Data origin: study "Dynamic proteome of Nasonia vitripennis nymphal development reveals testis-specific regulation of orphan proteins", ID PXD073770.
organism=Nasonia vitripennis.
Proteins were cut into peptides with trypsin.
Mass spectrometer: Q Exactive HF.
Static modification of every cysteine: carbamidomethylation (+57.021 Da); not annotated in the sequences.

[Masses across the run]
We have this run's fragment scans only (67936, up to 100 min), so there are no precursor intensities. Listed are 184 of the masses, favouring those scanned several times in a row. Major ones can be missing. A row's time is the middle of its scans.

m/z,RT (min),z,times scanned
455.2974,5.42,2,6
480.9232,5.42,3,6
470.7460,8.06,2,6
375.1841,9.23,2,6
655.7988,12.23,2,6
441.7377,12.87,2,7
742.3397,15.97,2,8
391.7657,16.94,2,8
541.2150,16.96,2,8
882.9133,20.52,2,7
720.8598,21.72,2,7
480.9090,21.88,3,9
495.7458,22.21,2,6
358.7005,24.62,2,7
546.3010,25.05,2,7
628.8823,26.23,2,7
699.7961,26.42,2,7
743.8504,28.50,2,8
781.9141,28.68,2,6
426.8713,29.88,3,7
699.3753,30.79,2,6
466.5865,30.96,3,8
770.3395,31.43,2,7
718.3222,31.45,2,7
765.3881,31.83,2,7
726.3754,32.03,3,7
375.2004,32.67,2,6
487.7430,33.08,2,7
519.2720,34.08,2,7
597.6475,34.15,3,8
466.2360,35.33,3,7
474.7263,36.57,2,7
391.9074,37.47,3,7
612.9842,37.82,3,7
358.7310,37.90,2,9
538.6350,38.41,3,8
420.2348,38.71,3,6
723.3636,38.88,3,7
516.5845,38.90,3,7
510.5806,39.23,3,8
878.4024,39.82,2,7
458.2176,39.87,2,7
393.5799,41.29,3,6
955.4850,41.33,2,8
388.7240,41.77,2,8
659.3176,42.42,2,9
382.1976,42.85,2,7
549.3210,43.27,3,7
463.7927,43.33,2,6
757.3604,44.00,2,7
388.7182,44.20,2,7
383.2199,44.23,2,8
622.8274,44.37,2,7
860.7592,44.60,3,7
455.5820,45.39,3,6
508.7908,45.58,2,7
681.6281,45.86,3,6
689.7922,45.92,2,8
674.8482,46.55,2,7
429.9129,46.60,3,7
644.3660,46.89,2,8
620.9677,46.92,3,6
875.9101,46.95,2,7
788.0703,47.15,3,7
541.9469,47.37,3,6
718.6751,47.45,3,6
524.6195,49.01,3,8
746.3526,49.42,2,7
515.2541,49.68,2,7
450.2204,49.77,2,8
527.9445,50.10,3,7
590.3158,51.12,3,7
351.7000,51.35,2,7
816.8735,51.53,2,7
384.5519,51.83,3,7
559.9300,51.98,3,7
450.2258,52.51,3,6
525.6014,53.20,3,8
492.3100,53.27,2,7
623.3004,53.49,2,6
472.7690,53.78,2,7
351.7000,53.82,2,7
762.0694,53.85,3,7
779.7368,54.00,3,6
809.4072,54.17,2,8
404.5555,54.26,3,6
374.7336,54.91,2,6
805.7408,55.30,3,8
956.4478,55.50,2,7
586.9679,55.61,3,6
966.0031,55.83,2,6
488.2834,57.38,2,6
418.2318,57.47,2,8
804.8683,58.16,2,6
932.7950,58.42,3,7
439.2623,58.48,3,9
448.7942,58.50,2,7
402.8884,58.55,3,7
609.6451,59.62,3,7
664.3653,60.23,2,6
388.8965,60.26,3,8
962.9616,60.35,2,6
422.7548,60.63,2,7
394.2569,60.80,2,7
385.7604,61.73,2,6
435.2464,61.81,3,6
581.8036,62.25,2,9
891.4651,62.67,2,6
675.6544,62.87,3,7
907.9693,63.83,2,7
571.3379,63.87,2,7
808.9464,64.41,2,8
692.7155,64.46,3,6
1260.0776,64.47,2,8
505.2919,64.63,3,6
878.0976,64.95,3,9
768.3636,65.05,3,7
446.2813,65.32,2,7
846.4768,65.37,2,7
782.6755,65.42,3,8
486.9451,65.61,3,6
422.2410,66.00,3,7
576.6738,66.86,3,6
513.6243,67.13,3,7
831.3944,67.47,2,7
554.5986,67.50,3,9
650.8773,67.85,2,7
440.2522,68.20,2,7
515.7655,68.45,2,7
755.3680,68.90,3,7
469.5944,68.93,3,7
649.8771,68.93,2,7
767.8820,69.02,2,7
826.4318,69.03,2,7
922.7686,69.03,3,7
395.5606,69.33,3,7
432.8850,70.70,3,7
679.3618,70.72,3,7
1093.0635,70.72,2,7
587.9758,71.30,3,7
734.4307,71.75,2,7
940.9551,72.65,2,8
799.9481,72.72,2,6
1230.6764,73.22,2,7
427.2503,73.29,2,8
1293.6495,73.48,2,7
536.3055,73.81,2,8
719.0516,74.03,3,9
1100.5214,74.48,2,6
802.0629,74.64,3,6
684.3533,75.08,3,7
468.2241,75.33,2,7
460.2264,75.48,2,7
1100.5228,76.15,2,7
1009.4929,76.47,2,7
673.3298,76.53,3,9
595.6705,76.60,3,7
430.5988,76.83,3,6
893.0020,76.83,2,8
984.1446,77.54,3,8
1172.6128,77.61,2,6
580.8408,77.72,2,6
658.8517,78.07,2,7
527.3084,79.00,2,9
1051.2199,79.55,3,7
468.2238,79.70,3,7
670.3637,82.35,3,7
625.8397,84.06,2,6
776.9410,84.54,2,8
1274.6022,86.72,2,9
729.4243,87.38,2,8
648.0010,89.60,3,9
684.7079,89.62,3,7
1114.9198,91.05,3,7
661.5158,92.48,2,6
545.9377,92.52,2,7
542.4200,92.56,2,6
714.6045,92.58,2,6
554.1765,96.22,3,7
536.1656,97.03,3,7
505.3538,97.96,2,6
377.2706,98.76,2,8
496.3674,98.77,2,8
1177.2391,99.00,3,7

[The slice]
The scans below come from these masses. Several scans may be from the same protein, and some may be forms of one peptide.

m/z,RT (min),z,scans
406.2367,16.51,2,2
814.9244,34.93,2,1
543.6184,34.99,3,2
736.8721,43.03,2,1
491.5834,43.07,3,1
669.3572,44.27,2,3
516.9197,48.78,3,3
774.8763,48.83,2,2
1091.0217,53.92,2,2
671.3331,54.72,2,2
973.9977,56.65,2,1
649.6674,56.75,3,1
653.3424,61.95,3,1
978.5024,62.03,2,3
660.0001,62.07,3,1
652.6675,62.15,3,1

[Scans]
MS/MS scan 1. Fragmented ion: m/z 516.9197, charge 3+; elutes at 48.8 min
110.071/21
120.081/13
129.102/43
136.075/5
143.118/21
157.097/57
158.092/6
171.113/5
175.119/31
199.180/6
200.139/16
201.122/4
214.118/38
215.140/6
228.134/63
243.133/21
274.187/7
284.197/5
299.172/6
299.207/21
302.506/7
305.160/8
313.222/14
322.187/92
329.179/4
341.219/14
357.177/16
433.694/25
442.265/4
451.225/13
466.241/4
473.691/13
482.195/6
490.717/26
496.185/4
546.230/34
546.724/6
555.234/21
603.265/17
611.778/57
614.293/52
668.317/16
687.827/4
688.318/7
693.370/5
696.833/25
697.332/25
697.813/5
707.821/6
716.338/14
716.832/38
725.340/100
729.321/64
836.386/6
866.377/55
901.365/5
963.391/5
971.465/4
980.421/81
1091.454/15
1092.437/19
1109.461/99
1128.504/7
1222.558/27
Peak annotations: 110.071: H immonium, 120.081: F immonium, 129.102: a2, 136.075: Y immonium, 143.118: int GL-CO, 157.097: b2, 158.092: y1-NH3, 171.113: int GL, 175.119: y1, 214.118: b3, 215.140: int IE-CO, 228.134: int GGL, 243.133: int IE, 284.197: int GLI, 305.160: y2-NH3, 322.187: y2, 341.219: int GGLI, 357.177: int IEN, 433.694: y6^2, 451.225: y3, 482.195: y7-NH3^2, 490.717: y7^2, 546.230: y8-H2O^2, 546.724: y8-NH3^2, 555.234: y8^2, 603.265: y9-NH3^2, 611.778: y9^2, 614.293: y4, 668.317: y10^2, 687.827: b12^2, 688.318: y11-NH3^2, 696.833: y11^2, 697.332: y11^2 isotope, 716.338: y12-H2O^2, 716.832: y12-NH3^2, 725.340: y12^2, 729.321: y5, 866.377: y6, 963.391: y7-NH3, 980.421: y7, 1091.454: y8-H2O, 1092.437: y8-NH3, 1109.461: y8, 1222.558: y9
Plausible peptides:
  VGGLIENHDYEFR (99%)

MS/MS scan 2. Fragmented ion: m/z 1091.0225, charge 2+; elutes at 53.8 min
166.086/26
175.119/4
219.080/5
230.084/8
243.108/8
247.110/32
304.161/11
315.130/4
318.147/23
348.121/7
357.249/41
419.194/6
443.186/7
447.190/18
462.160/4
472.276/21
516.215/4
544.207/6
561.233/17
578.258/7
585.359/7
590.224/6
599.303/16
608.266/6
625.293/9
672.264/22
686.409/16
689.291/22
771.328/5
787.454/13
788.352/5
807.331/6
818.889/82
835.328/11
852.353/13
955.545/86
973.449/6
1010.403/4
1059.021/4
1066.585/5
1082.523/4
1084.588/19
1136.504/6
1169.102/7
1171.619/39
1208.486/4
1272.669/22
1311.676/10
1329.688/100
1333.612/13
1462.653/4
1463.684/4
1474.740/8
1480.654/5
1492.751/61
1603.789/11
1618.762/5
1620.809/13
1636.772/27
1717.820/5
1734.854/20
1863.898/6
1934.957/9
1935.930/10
Peak annotations: 219.080: int M(ox)A, 243.108: int NQ, 247.110: b2, 315.130: int AEN, 318.147: b3, 348.121: int M(ox)AE, 357.249: y3, 419.194: a4, 443.186: int AENQ, 447.190: b4, 472.276: y4, 544.207: b5-NH3, 561.233: b5, 585.359: y5, 599.303: int PATTID, 625.293: b6-CH4SO, 672.264: b6-NH3, 686.409: y6, 689.291: b6, 787.454: y7, 788.352: b7-CH4SO, 835.328: b7-NH3, 852.353: b7, 955.545: y9, 1059.021: prec-CH4SO^2, 1066.585: y10-H2O, 1084.588: y10, 1171.619: y11, 1208.486: b11-H2O, 1272.669: y12, 1311.676: y13-H2O, 1329.688: y13, 1474.740: y14-H2O, 1492.751: y14, 1603.789: y15-NH3, 1620.809: y15, 1717.820: y16-NH3, 1734.854: y16, 1863.898: y17
Plausible peptides:
  VM(ox)AENQYGTSEPATTIDPIK (99%)

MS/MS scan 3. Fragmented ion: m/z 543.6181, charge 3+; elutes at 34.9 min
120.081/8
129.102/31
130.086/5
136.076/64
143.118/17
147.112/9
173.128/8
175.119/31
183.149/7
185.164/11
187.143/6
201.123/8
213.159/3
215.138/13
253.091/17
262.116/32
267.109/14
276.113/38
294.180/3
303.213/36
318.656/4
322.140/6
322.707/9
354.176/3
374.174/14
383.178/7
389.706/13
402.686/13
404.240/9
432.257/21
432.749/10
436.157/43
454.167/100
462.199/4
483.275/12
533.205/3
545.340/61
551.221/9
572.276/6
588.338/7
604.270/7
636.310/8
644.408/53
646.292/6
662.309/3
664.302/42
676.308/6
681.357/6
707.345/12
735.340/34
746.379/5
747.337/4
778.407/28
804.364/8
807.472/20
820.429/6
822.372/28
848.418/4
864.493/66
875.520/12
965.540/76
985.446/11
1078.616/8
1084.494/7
Peak annotations: 136.076: Y immonium, 175.119: y1, 185.164: int VI-CO, 187.143: int IT-CO, 213.159: int VI, 215.138: int IT, 253.091: b2, 267.109: b6-H2O^2, 276.113: b6^2, 303.213: y2, 322.140: int TGY, 322.707: y5^2, 374.174: b8-H2O^2, 383.178: b8^2, 402.686: b9-H2O^2, 404.240: y6^2, 432.257: y3, 432.749: y7^2, 436.157: b5-H2O, 454.167: b5, 483.275: y8^2, 533.205: b6-H2O, 545.340: y4, 551.221: b6, 588.338: y10^2, 636.310: a7, 644.408: y5, 646.292: b7-H2O, 664.302: b7, 747.337: b8-H2O, 804.364: b9-H2O, 807.472: y6, 822.372: b9, 864.493: y7, 965.540: y8, 1078.616: y9, 1084.494: b11
Plausible peptides:
  HDGGSPITGYVIEKR (99%)

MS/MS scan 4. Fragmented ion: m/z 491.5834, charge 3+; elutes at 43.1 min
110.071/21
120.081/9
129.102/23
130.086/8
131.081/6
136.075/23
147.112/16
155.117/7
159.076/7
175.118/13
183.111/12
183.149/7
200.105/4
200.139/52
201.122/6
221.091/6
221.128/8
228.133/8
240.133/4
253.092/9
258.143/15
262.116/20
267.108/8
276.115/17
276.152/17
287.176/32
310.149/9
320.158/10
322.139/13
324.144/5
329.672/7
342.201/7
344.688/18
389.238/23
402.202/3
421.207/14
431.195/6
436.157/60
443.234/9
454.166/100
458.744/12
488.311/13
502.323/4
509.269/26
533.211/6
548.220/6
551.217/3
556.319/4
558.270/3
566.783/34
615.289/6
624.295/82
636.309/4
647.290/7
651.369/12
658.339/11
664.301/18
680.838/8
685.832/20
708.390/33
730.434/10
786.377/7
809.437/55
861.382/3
Compared with scan 3, this peptide measures about 156.10 Da lighter. The peaks in common include scan 3's b2, b5, b6, b6^2 and b7. Moved by the same mass: scan 3's y2 to 147.112 (y1 here), y3 to 276.152 (y2 here), y4 to 389.238 (y3 here), y5 to 488.311 (y4 here), y6 to 651.369 (y5 here).
Peak annotations: 110.071: H immonium, 129.102: y1-H2O, 130.086: y1-NH3, 131.081: int TG-CO, 136.075: Y immonium, 147.112: y1, 159.076: int TG, 221.091: int GY, 253.092: b2, 258.143: y2-H2O, 267.108: b6-H2O^2, 276.115: b6^2, 276.152: y2, 320.158: int GYV, 322.139: int TGY, 342.201: int VIE, 389.238: y3, 421.207: int TGYV, 436.157: b5-H2O, 454.166: b5, 488.311: y4, 533.211: b6-H2O, 551.217: b6, 636.309: a7, 651.369: y5, 664.301: b7, 708.390: y6, 809.437: y7
Plausible peptides:
  HDGGSPITGYVIEK (99%)

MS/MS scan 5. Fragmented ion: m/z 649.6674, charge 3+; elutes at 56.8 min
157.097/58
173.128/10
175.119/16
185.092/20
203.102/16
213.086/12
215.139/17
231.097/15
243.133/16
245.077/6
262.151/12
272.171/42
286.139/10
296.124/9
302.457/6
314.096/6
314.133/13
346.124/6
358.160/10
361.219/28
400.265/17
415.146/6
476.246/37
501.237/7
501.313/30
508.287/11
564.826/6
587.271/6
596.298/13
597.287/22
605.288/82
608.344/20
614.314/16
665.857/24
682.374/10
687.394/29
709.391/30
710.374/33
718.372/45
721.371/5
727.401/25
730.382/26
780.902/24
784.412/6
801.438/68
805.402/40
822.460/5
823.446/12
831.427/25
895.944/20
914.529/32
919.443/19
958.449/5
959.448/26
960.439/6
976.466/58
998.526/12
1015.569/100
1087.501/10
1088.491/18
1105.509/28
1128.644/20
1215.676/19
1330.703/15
Peak annotations: 157.097: b2, 175.119: y1, 185.092: int TT-H2O, 203.102: int TT, 213.086: int ET-H2O, 215.139: int IT, 231.097: int ET, 245.077: int ED, 272.171: y2, 286.139: b3, 346.124: int TED, 400.265: y3, 501.313: y4, 508.287: y8^2, 564.826: y9^2, 608.344: y10^2, 665.857: y11^2, 687.394: y5, 721.371: y12-H2O^2, 730.382: y12^2, 780.902: y13^2, 784.412: y6-NH3, 801.438: y6, 831.427: y14^2, 895.944: y15^2, 914.529: y7, 998.526: y8-NH3, 1015.569: y8, 1128.644: y9, 1215.676: y10, 1330.703: y11
Plausible peptides:
  GVETTEDSITINWTKPR (99%)
Another precursor seems to contribute: QKDELILEGNSLEDVSR (3+, m/z 649.00): 262.151: y2, 361.219: y3, 476.246: y4, 605.288: y5, 614.314: b5, 718.372: y6, 727.401: b6, 805.402: y7, 919.443: y8, 976.466: y9, 1105.509: y10

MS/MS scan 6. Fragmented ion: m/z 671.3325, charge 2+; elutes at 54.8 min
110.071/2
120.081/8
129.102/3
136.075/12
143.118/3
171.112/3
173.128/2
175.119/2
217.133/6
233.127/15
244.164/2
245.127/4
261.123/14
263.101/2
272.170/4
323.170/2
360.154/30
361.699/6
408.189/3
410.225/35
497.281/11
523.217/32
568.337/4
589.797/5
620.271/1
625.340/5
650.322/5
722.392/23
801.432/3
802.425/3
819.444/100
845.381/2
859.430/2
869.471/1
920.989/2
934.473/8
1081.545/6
Peak annotations: 120.081: F immonium, 136.075: Y immonium, 175.119: y1, 217.133: int PF-CO, 233.127: a2, 245.127: int PF, 261.123: b2, 263.101: int FD, 272.170: y2, 323.170: int PPGA, 360.154: int PFD, 361.699: y8^2, 408.189: b3, 410.225: y9^2, 497.281: y5, 523.217: b4, 589.797: y12^2, 620.271: b5, 625.340: y7, 722.392: y8, 802.425: y9-NH3, 819.444: y9, 845.381: b8, 934.473: y10, 1081.545: y11
Plausible peptides:
  YPFDPPGAPGAPR (99%)

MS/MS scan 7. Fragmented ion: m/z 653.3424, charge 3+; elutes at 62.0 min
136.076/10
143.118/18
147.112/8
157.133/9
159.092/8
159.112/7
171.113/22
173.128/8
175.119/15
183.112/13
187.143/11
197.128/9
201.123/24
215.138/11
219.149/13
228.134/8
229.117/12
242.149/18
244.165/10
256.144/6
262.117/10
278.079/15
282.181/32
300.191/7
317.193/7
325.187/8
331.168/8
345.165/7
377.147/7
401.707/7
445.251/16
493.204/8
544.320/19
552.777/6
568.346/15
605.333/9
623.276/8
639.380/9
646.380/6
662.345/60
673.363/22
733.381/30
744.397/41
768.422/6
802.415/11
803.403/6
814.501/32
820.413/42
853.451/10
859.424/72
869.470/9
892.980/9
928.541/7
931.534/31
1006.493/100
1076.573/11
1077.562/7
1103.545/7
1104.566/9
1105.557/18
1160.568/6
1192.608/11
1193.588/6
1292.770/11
Peak annotations: 143.118: a2, 159.092: W immonium, 171.113: b2, 175.119: y1, 242.149: b3, 401.707: y8-H2O^2, 662.345: y6, 733.381: y7, 820.413: y8, 853.451: b10, 1006.493: y9, 1103.545: y10, 1160.568: y11
Plausible peptides:
  VAALNAAGQGPWSAGSETIR via the M+2 peak (99%)

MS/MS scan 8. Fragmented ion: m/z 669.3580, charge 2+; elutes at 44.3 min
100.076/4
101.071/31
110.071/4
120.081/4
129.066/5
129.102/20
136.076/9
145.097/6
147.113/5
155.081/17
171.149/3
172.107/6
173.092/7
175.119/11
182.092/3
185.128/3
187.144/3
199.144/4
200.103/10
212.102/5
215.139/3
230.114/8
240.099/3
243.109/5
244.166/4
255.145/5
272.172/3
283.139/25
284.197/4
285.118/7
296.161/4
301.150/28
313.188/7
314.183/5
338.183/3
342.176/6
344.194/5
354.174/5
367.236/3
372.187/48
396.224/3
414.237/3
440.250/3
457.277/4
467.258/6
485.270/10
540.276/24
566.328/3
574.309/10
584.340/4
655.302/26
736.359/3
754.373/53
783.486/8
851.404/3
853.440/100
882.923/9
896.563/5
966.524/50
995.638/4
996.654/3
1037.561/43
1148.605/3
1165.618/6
Peak annotations: 101.071: Q immonium, 136.076: Y immonium, 145.097: a2, 155.081: b2-H2O, 171.149: int VV-CO, 172.107: int QA-CO, 173.092: b2, 175.119: y1, 185.128: int AI, 199.144: int VV, 200.103: int QA, 212.102: int TQ-H2O, 230.114: int TQ, 283.139: b3-H2O, 284.197: int AIV, 301.150: b3, 313.188: int QAI, 338.183: y2, 344.194: a4, 354.174: b4-H2O, 372.187: b4, 414.237: int TQAI, 457.277: a5, 467.258: b5-H2O, 485.270: b5, 540.276: y4, 566.328: b6-H2O, 574.309: y10-H2O^2, 584.340: b6, 655.302: y5, 736.359: y6-H2O, 754.373: y6, 853.440: y7, 966.524: y8, 1037.561: y9, 1165.618: y10
Plausible peptides:
  ATQAIVVDTTYR (99%)

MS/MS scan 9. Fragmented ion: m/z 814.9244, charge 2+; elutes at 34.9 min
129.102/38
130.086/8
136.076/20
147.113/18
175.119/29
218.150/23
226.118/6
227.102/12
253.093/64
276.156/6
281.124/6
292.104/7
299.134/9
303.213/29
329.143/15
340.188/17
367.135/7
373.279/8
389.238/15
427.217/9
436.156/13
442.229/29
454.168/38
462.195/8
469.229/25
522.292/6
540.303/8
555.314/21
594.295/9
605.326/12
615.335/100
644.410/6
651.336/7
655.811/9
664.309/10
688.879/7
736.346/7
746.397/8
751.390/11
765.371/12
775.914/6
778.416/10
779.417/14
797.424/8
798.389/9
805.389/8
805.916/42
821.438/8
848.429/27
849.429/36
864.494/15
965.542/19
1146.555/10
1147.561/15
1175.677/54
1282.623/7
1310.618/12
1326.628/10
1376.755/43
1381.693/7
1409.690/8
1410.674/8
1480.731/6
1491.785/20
Same neutral mass as scan 3, at another charge and at about the same time. Shared peaks include scan 3's b2, b5, b7, y1, y2, y5, y7 and y8.
Peak annotations: 136.076: Y immonium, 175.119: y1, 253.093: b2, 292.104: b3-H2O, 299.134: int GGSP, 303.213: y2, 367.135: b4, 436.156: b5-H2O, 454.168: b5, 644.410: y5, 664.309: b7, 688.879: y13^2, 746.397: y14^2, 805.916: prec-H2O^2, 864.494: y7, 965.542: y8, 1175.677: y10, 1326.628: b13, 1376.755: y13, 1491.785: y14
Plausible peptides:
  HDGGSPITGYVIEKR (99%)

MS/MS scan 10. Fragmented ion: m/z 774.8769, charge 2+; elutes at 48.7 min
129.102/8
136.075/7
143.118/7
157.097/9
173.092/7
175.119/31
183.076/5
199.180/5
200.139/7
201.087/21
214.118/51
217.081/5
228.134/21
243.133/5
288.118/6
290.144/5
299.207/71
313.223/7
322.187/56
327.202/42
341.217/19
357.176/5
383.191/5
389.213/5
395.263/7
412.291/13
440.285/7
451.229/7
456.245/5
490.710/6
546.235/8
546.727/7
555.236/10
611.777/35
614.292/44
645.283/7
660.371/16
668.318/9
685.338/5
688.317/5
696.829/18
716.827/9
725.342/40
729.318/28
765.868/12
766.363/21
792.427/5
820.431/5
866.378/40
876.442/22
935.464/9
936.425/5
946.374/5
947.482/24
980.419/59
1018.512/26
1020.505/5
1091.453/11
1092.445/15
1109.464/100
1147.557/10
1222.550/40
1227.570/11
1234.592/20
Same neutral mass as scan 1, at another charge and at about the same time. Shared peaks include scan 1's y7^2, y8, y8^2, y9, y9^2, y10^2, y11^2 and y12^2.
Peak annotations: 129.102: a2, 136.075: Y immonium, 157.097: b2, 175.119: y1, 214.118: b3, 228.134: int GGL, 243.133: int IE, 299.207: a4, 322.187: y2, 327.202: b4, 341.217: int GGLI, 357.176: int IEN, 412.291: a5, 440.285: b5, 451.229: y3, 490.710: y7^2, 546.235: y8-H2O^2, 546.727: y8-NH3^2, 555.236: y8^2, 611.777: y9^2, 614.292: y4, 668.318: y10^2, 688.317: y11-NH3^2, 696.829: y11^2, 716.827: y12-NH3^2, 725.342: y12^2, 729.318: y5, 765.868: prec-H2O^2, 766.363: prec-NH3^2, 820.431: b8, 866.378: y6, 935.464: b9, 980.419: y7, 1091.453: y8-H2O, 1092.445: y8-NH3, 1109.464: y8, 1222.550: y9, 1227.570: b11
Plausible peptides:
  VGGLIENHDYEFR (99%)
Another precursor seems to contribute: EALSEAATDGTIVDR (2+, m/z 774.38): 201.087: b2, 290.144: y2, 389.213: y3, 660.371: y6, 876.442: y8, 947.482: y9, 1018.512: y10, 1147.557: y11, 1234.592: y12

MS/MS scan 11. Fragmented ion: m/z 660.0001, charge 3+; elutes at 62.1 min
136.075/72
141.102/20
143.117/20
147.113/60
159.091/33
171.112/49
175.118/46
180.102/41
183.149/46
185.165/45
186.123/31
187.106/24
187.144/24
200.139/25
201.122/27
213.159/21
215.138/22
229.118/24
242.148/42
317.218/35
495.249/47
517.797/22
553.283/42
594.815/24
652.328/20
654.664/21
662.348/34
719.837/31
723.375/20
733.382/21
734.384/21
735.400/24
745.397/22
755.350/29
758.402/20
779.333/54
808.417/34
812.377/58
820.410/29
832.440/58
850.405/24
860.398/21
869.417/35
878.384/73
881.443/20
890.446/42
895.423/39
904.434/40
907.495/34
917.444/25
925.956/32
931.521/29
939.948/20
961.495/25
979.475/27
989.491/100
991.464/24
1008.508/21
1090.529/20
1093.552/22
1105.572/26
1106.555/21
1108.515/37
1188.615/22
Peak annotations: nothing assigned
Plausible peptides: unassigned

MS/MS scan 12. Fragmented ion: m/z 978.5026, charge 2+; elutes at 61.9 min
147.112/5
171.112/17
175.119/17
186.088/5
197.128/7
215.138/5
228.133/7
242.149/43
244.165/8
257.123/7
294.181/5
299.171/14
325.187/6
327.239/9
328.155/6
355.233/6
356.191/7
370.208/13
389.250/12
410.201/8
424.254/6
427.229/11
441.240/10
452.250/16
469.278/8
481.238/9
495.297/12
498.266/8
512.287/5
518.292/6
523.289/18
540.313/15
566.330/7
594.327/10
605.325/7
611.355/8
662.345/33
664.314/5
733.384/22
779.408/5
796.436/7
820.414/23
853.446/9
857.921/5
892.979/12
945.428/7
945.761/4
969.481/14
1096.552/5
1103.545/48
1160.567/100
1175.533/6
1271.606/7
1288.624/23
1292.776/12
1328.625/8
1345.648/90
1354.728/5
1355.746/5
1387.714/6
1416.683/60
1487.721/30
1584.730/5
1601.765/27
Peak annotations: 171.112: b2, 175.119: y1, 186.088: int NA, 197.128: int TI-H2O, 215.138: int TI, 228.133: int LN, 242.149: b3, 257.123: int NAA, 299.171: int ALN, 327.239: a4, 355.233: b4, 370.208: int AALN, 389.250: y3, 452.250: b5-NH3, 469.278: b5, 518.292: y4, 523.289: b6-NH3, 540.313: b6, 594.327: b7-NH3, 605.325: y5, 611.355: b7, 662.345: y6, 733.384: y7, 779.408: b9-NH3, 796.436: b9, 820.414: y8, 853.446: b10, 857.921: y17^2, 1103.545: y10, 1160.567: y11, 1271.606: y12-NH3, 1288.624: y12, 1328.625: y13-NH3, 1345.648: y13, 1416.683: y14, 1487.721: y15, 1584.730: y16-NH3, 1601.765: y16
Plausible peptides:
  VAALNAAGQGPWSAGSETIR (99%)

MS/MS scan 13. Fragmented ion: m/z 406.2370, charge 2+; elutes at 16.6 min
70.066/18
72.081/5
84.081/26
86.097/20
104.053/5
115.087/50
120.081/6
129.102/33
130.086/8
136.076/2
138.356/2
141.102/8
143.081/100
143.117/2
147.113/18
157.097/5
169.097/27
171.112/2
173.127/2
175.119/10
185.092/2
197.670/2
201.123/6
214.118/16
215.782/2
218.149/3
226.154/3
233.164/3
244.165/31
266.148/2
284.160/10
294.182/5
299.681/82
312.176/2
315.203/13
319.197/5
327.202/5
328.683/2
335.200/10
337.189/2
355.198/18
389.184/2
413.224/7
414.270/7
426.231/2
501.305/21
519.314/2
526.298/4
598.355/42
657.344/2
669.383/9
Peak annotations: 70.066: P immonium, 72.081: V immonium, 84.081: K-NH3 immonium, 115.087: a2, 129.102: y1-H2O, 130.086: y1-NH3, 141.102: int AP-CO, 143.081: b2, 143.117: int VA-CO, 147.113: y1, 157.097: int PS-CO, 169.097: int AP, 171.112: int VA, 185.092: int PS, 214.118: b3, 226.154: y2-H2O, 244.165: y2, 266.148: int PSV-H2O, 284.160: int PSV, 299.681: y6^2, 315.203: y3, 335.200: y7^2, 355.198: int APSV, 414.270: y4, 501.305: y5, 598.355: y6
Plausible peptides:
  AAAPSVAPK (99%)

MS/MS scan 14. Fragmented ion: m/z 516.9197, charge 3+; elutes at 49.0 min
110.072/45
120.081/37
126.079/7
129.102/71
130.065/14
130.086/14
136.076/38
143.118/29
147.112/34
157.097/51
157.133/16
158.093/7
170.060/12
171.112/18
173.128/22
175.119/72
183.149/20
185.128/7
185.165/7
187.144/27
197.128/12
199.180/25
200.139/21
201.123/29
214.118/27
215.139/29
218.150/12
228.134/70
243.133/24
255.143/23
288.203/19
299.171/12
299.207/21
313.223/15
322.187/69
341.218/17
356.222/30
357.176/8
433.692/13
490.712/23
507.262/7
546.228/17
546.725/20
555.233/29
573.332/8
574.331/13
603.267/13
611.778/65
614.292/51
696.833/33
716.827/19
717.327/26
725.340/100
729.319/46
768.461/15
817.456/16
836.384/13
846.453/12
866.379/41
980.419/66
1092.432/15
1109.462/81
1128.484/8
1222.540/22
The same precursor as scan 1 and at about the same time. Recurring here: that scan's y7, y7^2, y8, y8^2, y9, y9^2, y11^2 and y12^2.
Peak annotations: 110.072: H immonium, 120.081: F immonium, 129.102: a2, 136.076: Y immonium, 143.118: int GL-CO, 157.097: b2, 158.093: y1-NH3, 171.112: int GL, 175.119: y1, 214.118: b3, 215.139: int IE-CO, 228.134: int GGL, 243.133: int IE, 322.187: y2, 341.218: int GGLI, 357.176: int IEN, 433.692: y6^2, 490.712: y7^2, 546.228: y8-H2O^2, 546.725: y8-NH3^2, 555.233: y8^2, 603.267: y9-NH3^2, 611.778: y9^2, 614.292: y4, 696.833: y11^2, 716.827: y12-NH3^2, 717.327: y12-NH3^2 isotope, 725.340: y12^2, 729.319: y5, 866.379: y6, 980.419: y7, 1092.432: y8-NH3, 1109.462: y8, 1222.540: y9
Plausible peptides:
  VGGLIENHDYEFR (99%)

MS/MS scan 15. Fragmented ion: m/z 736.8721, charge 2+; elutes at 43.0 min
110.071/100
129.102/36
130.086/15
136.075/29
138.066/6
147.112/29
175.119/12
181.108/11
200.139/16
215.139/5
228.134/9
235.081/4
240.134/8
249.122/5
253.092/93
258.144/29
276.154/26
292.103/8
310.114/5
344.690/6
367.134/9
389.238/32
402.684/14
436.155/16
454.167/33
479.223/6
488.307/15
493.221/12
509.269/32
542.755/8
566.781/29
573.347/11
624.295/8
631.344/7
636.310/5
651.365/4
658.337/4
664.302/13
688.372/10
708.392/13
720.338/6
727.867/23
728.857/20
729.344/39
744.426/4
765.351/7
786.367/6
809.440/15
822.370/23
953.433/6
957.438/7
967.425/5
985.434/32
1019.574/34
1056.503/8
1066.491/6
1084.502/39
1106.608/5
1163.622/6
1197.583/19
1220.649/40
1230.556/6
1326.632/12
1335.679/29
Same neutral mass as scan 4, in a different charge state and at about the same time. Recurring here: scan 4's b7, y1, y2, y3, y4, y5, y6 and y7.
Peak annotations: 110.071: H immonium, 129.102: y1-H2O, 130.086: y1-NH3, 136.075: Y immonium, 147.112: y1, 215.139: int IT, 235.081: b2-H2O, 253.092: b2, 258.144: y2-H2O, 276.154: y2, 292.103: b3-H2O, 310.114: b3, 367.134: b4, 389.238: y3, 402.684: b9-H2O^2, 436.155: b5-H2O, 454.167: b5, 488.307: y4, 493.221: b10^2, 542.755: b11^2, 631.344: int PITGYV, 636.310: a7, 651.365: y5, 664.302: b7, 708.392: y6, 727.867: prec-H2O^2, 765.351: b8, 809.440: y7, 822.370: b9, 957.438: a10, 967.425: b10-H2O, 985.434: b10, 1019.574: y9, 1056.503: a11, 1066.491: b11-H2O, 1084.502: b11, 1106.608: y10, 1163.622: y11, 1197.583: b12, 1220.649: y12, 1326.632: b13, 1335.679: y13
Plausible peptides:
  HDGGSPITGYVIEK (99%)

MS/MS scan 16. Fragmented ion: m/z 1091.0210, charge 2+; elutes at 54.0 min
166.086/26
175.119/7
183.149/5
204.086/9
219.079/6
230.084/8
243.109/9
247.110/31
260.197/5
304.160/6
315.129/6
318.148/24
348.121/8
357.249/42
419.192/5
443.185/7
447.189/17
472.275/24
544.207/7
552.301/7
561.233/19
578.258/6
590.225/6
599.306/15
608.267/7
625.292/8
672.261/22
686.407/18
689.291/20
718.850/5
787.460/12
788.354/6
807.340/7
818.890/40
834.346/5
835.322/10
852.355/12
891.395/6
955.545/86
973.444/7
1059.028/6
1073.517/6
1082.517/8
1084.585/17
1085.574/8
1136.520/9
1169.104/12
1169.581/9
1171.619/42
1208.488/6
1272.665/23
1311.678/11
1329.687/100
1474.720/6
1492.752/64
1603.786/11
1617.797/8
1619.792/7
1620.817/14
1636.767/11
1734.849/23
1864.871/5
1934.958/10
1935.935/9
The same precursor as scan 2 and at about the same time. The peaks in common include that scan's y9, y10, y11, y12, y13, y14, y15 and y16.
Peak annotations: 219.079: int M(ox)A, 243.109: int NQ, 247.110: b2, 260.197: y2, 315.129: int AEN, 318.148: b3, 348.121: int M(ox)AE, 357.249: y3, 443.185: int AENQ, 447.189: b4, 472.275: y4, 544.207: b5-NH3, 561.233: b5, 599.306: int PATTID, 625.292: b6-CH4SO, 672.261: b6-NH3, 686.407: y6, 689.291: b6, 787.460: y7, 788.354: b7-CH4SO, 834.346: b7-H2O, 835.322: b7-NH3, 852.355: b7, 955.545: y9, 1059.028: prec-CH4SO^2, 1082.517: prec-NH3^2, 1084.585: y10, 1171.619: y11, 1208.488: b11-H2O, 1272.665: y12, 1311.678: y13-H2O, 1329.687: y13, 1492.752: y14, 1603.786: y15-NH3, 1620.817: y15, 1734.849: y16
Plausible peptides:
  VM(ox)AENQYGTSEPATTIDPIK (99%)

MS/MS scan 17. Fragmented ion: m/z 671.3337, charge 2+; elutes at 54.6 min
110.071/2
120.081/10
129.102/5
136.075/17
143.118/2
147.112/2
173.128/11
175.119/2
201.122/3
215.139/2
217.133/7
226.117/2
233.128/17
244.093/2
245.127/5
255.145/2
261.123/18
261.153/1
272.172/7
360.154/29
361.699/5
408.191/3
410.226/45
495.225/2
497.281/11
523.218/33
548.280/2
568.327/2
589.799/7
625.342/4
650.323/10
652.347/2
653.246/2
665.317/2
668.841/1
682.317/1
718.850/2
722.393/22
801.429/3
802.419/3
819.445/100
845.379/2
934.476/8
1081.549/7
The same precursor as scan 6 and at about the same time. The peaks in common include scan 6's y7, y8, y8^2, y9, y9^2, y10, y11 and y12^2.
Peak annotations: 120.081: F immonium, 136.075: Y immonium, 175.119: y1, 217.133: int PF-CO, 226.117: int PGA, 233.128: a2, 245.127: int PF, 255.145: y2-NH3, 261.123: b2, 272.172: y2, 360.154: int PFD, 361.699: y8^2, 408.191: b3, 410.226: y9^2, 495.225: a4, 497.281: y5, 523.218: b4, 589.799: y12^2, 625.342: y7, 722.393: y8, 802.419: y9-NH3, 819.445: y9, 845.379: b8, 934.476: y10, 1081.549: y11
Plausible peptides:
  YPFDPPGAPGAPR (99%)

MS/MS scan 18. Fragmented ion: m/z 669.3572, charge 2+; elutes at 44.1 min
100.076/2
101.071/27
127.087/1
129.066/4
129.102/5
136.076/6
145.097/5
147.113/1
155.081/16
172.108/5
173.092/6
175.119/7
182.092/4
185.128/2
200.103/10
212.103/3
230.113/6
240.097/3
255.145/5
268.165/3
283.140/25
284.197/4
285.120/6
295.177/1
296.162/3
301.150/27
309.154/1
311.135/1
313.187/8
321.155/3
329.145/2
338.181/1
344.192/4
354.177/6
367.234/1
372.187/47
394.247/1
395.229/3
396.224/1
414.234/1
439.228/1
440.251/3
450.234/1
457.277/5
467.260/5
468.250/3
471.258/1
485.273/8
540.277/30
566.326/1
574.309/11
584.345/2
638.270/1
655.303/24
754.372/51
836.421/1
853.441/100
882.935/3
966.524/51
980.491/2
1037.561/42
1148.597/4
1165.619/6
The same precursor as scan 8 and at about the same time. Recurring here: scan 8's y2, y4, y5, y6, y7, y8, y9 and y10.
Peak annotations: 101.071: Q immonium, 136.076: Y immonium, 145.097: a2, 155.081: b2-H2O, 172.108: int QA-CO, 173.092: b2, 175.119: y1, 185.128: int AI, 200.103: int QA, 212.103: int TQ-H2O, 230.113: int TQ, 283.140: b3-H2O, 284.197: int AIV, 301.150: b3, 313.187: int QAI, 321.155: y2-NH3, 338.181: y2, 344.192: a4, 354.177: b4-H2O, 372.187: b4, 414.234: int TQAI, 439.228: y3, 457.277: a5, 467.260: b5-H2O, 485.273: b5, 540.277: y4, 566.326: b6-H2O, 574.309: y10-H2O^2, 584.345: b6, 655.303: y5, 754.372: y6, 836.421: y7-NH3, 853.441: y7, 966.524: y8, 1037.561: y9, 1148.597: y10-NH3, 1165.619: y10
Plausible peptides:
  ATQAIVVDTTYR (99%)

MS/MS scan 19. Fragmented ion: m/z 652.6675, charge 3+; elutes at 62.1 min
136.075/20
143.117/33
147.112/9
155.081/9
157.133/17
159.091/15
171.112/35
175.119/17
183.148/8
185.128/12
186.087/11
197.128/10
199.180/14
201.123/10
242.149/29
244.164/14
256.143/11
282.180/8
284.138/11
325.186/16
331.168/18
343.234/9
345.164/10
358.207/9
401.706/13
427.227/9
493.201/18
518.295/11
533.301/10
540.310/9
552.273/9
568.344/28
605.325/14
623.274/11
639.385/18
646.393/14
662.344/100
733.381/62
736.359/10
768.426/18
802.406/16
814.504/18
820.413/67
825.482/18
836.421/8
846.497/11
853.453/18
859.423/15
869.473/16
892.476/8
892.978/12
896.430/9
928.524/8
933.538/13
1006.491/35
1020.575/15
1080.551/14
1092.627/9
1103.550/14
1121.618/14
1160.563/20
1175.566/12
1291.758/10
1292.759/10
Same neutral mass as scan 12, at another charge and at about the same time. Recurring here: scan 12's y1, y4, y5, y6, y7, y8, y10 and y11.
Peak annotations: 143.117: a2, 155.081: int GP, 157.133: int AL-CO, 159.091: W immonium, 171.112: b2, 175.119: y1, 185.128: int AL, 186.087: int NA, 242.149: b3, 256.143: int PW-CO, 284.138: int PW, 401.706: y8-H2O^2, 518.295: y4, 540.310: b6, 552.273: y10^2, 605.325: y5, 662.344: y6, 733.381: y7, 802.406: y8-H2O, 820.413: y8, 836.421: b10-NH3, 853.453: b10, 1006.491: y9, 1103.550: y10, 1160.563: y11
Plausible peptides:
  VAALNAAGQGPWSAGSETIR (99%)
Another precursor seems to contribute: VAPEEHPVLLTEAPLNPK (3+, m/z 652.02): 147.112: y1, 244.164: y2, 358.207: y3, 568.344: y5, 639.385: y6, 768.426: y7, 859.423: b8, 869.473: y8, 1291.758: y12

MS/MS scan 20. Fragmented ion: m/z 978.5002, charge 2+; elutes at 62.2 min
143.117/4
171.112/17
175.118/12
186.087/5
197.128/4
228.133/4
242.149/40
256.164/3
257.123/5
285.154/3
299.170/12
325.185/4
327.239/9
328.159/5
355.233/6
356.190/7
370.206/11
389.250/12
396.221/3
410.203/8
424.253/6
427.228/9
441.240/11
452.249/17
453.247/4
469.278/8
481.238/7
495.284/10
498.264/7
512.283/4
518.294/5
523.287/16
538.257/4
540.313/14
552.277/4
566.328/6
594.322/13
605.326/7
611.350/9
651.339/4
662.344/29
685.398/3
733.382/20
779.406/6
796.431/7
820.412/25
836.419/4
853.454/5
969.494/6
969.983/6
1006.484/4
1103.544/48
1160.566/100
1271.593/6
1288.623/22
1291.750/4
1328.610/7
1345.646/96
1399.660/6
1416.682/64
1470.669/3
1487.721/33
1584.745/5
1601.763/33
Same precursor as scan 12 and at about the same time. Recurring here: scan 12's y8, y10, y11, y12, y13, y14, y15 and y16.
Peak annotations: 143.117: a2, 171.112: b2, 175.118: y1, 186.087: int NA, 228.133: int LN, 242.149: b3, 256.164: int AAL, 257.123: int NAA, 299.170: int ALN, 327.239: a4, 328.159: int AAGQ, 355.233: b4, 370.206: int AALN, 389.250: y3, 452.249: b5-NH3, 469.278: b5, 518.294: y4, 523.287: b6-NH3, 540.313: b6, 552.277: y10^2, 594.322: b7-NH3, 605.326: y5, 611.350: b7, 651.339: b8-NH3, 662.344: y6, 733.382: y7, 779.406: b9-NH3, 796.431: b9, 820.412: y8, 836.419: b10-NH3, 853.454: b10, 969.494: prec-H2O^2, 969.983: prec-NH3^2, 1006.484: y9, 1103.544: y10, 1160.566: y11, 1271.593: y12-NH3, 1288.623: y12, 1328.610: y13-NH3, 1345.646: y13, 1399.660: y14-NH3, 1416.682: y14, 1487.721: y15, 1584.745: y16-NH3, 1601.763: y16
Plausible peptides:
  VAALNAAGQGPWSAGSETIR (99%)

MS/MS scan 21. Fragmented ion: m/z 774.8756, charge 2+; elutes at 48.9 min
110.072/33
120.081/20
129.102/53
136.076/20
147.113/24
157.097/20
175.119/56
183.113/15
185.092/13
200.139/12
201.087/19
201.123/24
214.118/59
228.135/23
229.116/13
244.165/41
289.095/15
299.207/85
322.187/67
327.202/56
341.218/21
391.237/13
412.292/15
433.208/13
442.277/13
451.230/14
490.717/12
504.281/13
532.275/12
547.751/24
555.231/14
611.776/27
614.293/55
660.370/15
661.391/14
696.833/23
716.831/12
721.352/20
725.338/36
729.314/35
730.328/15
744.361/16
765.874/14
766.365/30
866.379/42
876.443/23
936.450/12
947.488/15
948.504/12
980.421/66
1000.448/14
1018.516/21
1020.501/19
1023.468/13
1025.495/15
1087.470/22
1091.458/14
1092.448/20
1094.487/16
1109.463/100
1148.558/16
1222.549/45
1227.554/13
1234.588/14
The same neutral mass as scan 1, in a different charge state and at about the same time. Recurring here: that scan's y7, y7^2, y8, y8^2, y9, y9^2, y11^2 and y12^2.
Peak annotations: 110.072: H immonium, 120.081: F immonium, 129.102: a2, 136.076: Y immonium, 157.097: b2, 175.119: y1, 214.118: b3, 228.135: int GGL, 299.207: a4, 322.187: y2, 327.202: b4, 341.218: int GGLI, 451.230: y3, 490.717: y7^2, 555.231: y8^2, 611.776: y9^2, 614.293: y4, 696.833: y11^2, 716.831: y12-NH3^2, 725.338: y12^2, 729.314: y5, 765.874: prec-H2O^2, 766.365: prec-NH3^2, 866.379: y6, 980.421: y7, 1091.458: y8-H2O, 1109.463: y8, 1222.549: y9, 1227.554: b11
Plausible peptides:
  VGGLIENHDYEFR (99%)
Another precursor seems to contribute: EALSEAATDGTIVDR (2+, m/z 774.38): 201.087: b2, 660.370: y6, 876.443: y8, 1018.516: y10, 1234.588: y12

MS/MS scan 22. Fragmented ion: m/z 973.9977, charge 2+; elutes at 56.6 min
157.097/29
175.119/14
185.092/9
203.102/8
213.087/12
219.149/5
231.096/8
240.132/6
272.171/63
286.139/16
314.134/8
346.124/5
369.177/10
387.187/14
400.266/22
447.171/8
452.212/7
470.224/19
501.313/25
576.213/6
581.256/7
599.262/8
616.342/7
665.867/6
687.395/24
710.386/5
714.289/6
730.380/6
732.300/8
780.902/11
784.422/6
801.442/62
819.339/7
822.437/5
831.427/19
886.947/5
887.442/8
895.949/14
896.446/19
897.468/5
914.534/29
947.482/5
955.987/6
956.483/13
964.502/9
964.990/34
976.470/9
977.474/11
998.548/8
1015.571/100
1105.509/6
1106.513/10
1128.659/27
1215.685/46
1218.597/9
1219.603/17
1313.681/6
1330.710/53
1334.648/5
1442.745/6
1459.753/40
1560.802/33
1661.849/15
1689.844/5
Same neutral mass as scan 5, at another charge and at about the same time. The peaks in common include scan 5's y8, y9, y10, y11, y12^2, y13^2, y14^2 and y15^2.
Peak annotations: 157.097: b2, 175.119: y1, 185.092: int TT-H2O, 203.102: int TT, 213.087: int ET-H2O, 231.096: int ET, 272.171: y2, 286.139: b3, 346.124: int TED, 369.177: b4-H2O, 387.187: b4, 400.266: y3, 447.171: int TTED, 470.224: b5-H2O, 501.313: y4, 599.262: b6-H2O, 687.395: y5, 714.289: b7-H2O, 730.380: y12^2, 732.300: b7, 780.902: y13^2, 801.442: y6, 819.339: b8, 831.427: y14^2, 886.947: b16^2, 887.442: y15-NH3^2, 895.949: y15^2, 896.446: y15^2 isotope, 964.990: prec-H2O^2, 998.548: y8-NH3, 1015.571: y8, 1128.659: y9, 1215.685: y10, 1313.681: y11-NH3, 1330.710: y11, 1459.753: y12, 1560.802: y13, 1661.849: y14
Plausible peptides:
  GVETTEDSITINWTKPR (99%)

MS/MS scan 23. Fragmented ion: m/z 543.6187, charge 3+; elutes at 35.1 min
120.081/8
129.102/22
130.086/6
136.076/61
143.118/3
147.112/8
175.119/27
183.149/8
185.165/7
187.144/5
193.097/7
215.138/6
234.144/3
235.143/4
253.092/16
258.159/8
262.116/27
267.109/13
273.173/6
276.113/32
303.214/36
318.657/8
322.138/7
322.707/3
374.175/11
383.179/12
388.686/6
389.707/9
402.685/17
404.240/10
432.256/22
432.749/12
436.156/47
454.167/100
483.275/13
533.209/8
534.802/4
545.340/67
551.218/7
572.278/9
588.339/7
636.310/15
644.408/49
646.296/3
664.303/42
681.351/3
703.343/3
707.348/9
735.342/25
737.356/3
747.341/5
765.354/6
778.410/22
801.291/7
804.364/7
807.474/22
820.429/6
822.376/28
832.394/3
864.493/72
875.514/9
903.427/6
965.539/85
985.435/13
Same neutral mass as scan 9, in a different charge state and at about the same time. The peaks in common include scan 9's b2, b5, b7, y1, y2, y5, y7 and y8.
Peak annotations: 136.076: Y immonium, 175.119: y1, 187.144: int IT-CO, 215.138: int IT, 253.092: b2, 267.109: b6-H2O^2, 273.173: y4^2, 276.113: b6^2, 303.214: y2, 322.138: int TGY, 322.707: y5^2, 374.175: b8-H2O^2, 383.179: b8^2, 402.685: b9-H2O^2, 404.240: y6^2, 432.256: y3, 432.749: y7^2, 436.156: b5-H2O, 454.167: b5, 483.275: y8^2, 533.209: b6-H2O, 545.340: y4, 551.218: b6, 588.339: y10^2, 636.310: a7, 644.408: y5, 646.296: b7-H2O, 664.303: b7, 737.356: a8, 747.341: b8-H2O, 765.354: b8, 804.364: b9-H2O, 807.474: y6, 822.376: b9, 864.493: y7, 965.539: y8, 985.435: b10
Plausible peptides:
  HDGGSPITGYVIEKR (99%)

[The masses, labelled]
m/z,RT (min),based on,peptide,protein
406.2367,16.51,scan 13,AAAPSVAPK,non-specific serine/threonine protein kinase (A0A7M7T6N7)
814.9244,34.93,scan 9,HDGGSPITGYVIEKR,non-specific serine/threonine protein kinase (A0A7M7T6N7)
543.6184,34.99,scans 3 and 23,HDGGSPITGYVIEKR,non-specific serine/threonine protein kinase (A0A7M7T6N7)
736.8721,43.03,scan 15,HDGGSPITGYVIEK,non-specific serine/threonine protein kinase (A0A7M7T6N7)
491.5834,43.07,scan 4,HDGGSPITGYVIEK,non-specific serine/threonine protein kinase (A0A7M7T6N7)
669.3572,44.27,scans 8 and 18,ATQAIVVDTTYR,non-specific serine/threonine protein kinase (A0A7M7T6N7)
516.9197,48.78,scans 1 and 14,VGGLIENHDYEFR,non-specific serine/threonine protein kinase (A0A7M7T6N7)
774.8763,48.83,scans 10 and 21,VGGLIENHDYEFR,non-specific serine/threonine protein kinase (A0A7M7T6N7)
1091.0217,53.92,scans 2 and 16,VM(ox)AENQYGTSEPATTIDPIK,non-specific serine/threonine protein kinase (A0A7M7T6N7)
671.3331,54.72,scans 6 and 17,YPFDPPGAPGAPR,non-specific serine/threonine protein kinase (A0A7M7T6N7)
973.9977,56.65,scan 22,GVETTEDSITINWTKPR,non-specific serine/threonine protein kinase (A0A7M7T6N7)
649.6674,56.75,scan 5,GVETTEDSITINWTKPR,non-specific serine/threonine protein kinase (A0A7M7T6N7)
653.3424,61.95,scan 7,VAALNAAGQGPWSAGSETIR via the M+2 peak,non-specific serine/threonine protein kinase (A0A7M7T6N7)
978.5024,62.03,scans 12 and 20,VAALNAAGQGPWSAGSETIR,non-specific serine/threonine protein kinase (A0A7M7T6N7)
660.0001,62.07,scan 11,unknown,-
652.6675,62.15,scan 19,VAALNAAGQGPWSAGSETIR,non-specific serine/threonine protein kinase (A0A7M7T6N7)

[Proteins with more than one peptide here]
- Scans 1, 2, 3, 4, 5, 6, 7, 8, 9, 10, 12, 13, 14, 15, 16, 17, 18, 19, 20, 21, 22 and 23: 9 peptides of non-specific serine/threonine protein kinase (A0A7M7T6N7). These scans cover residues 7185-7204, 7207-7251 and 7261-7314 of its 9453 residues.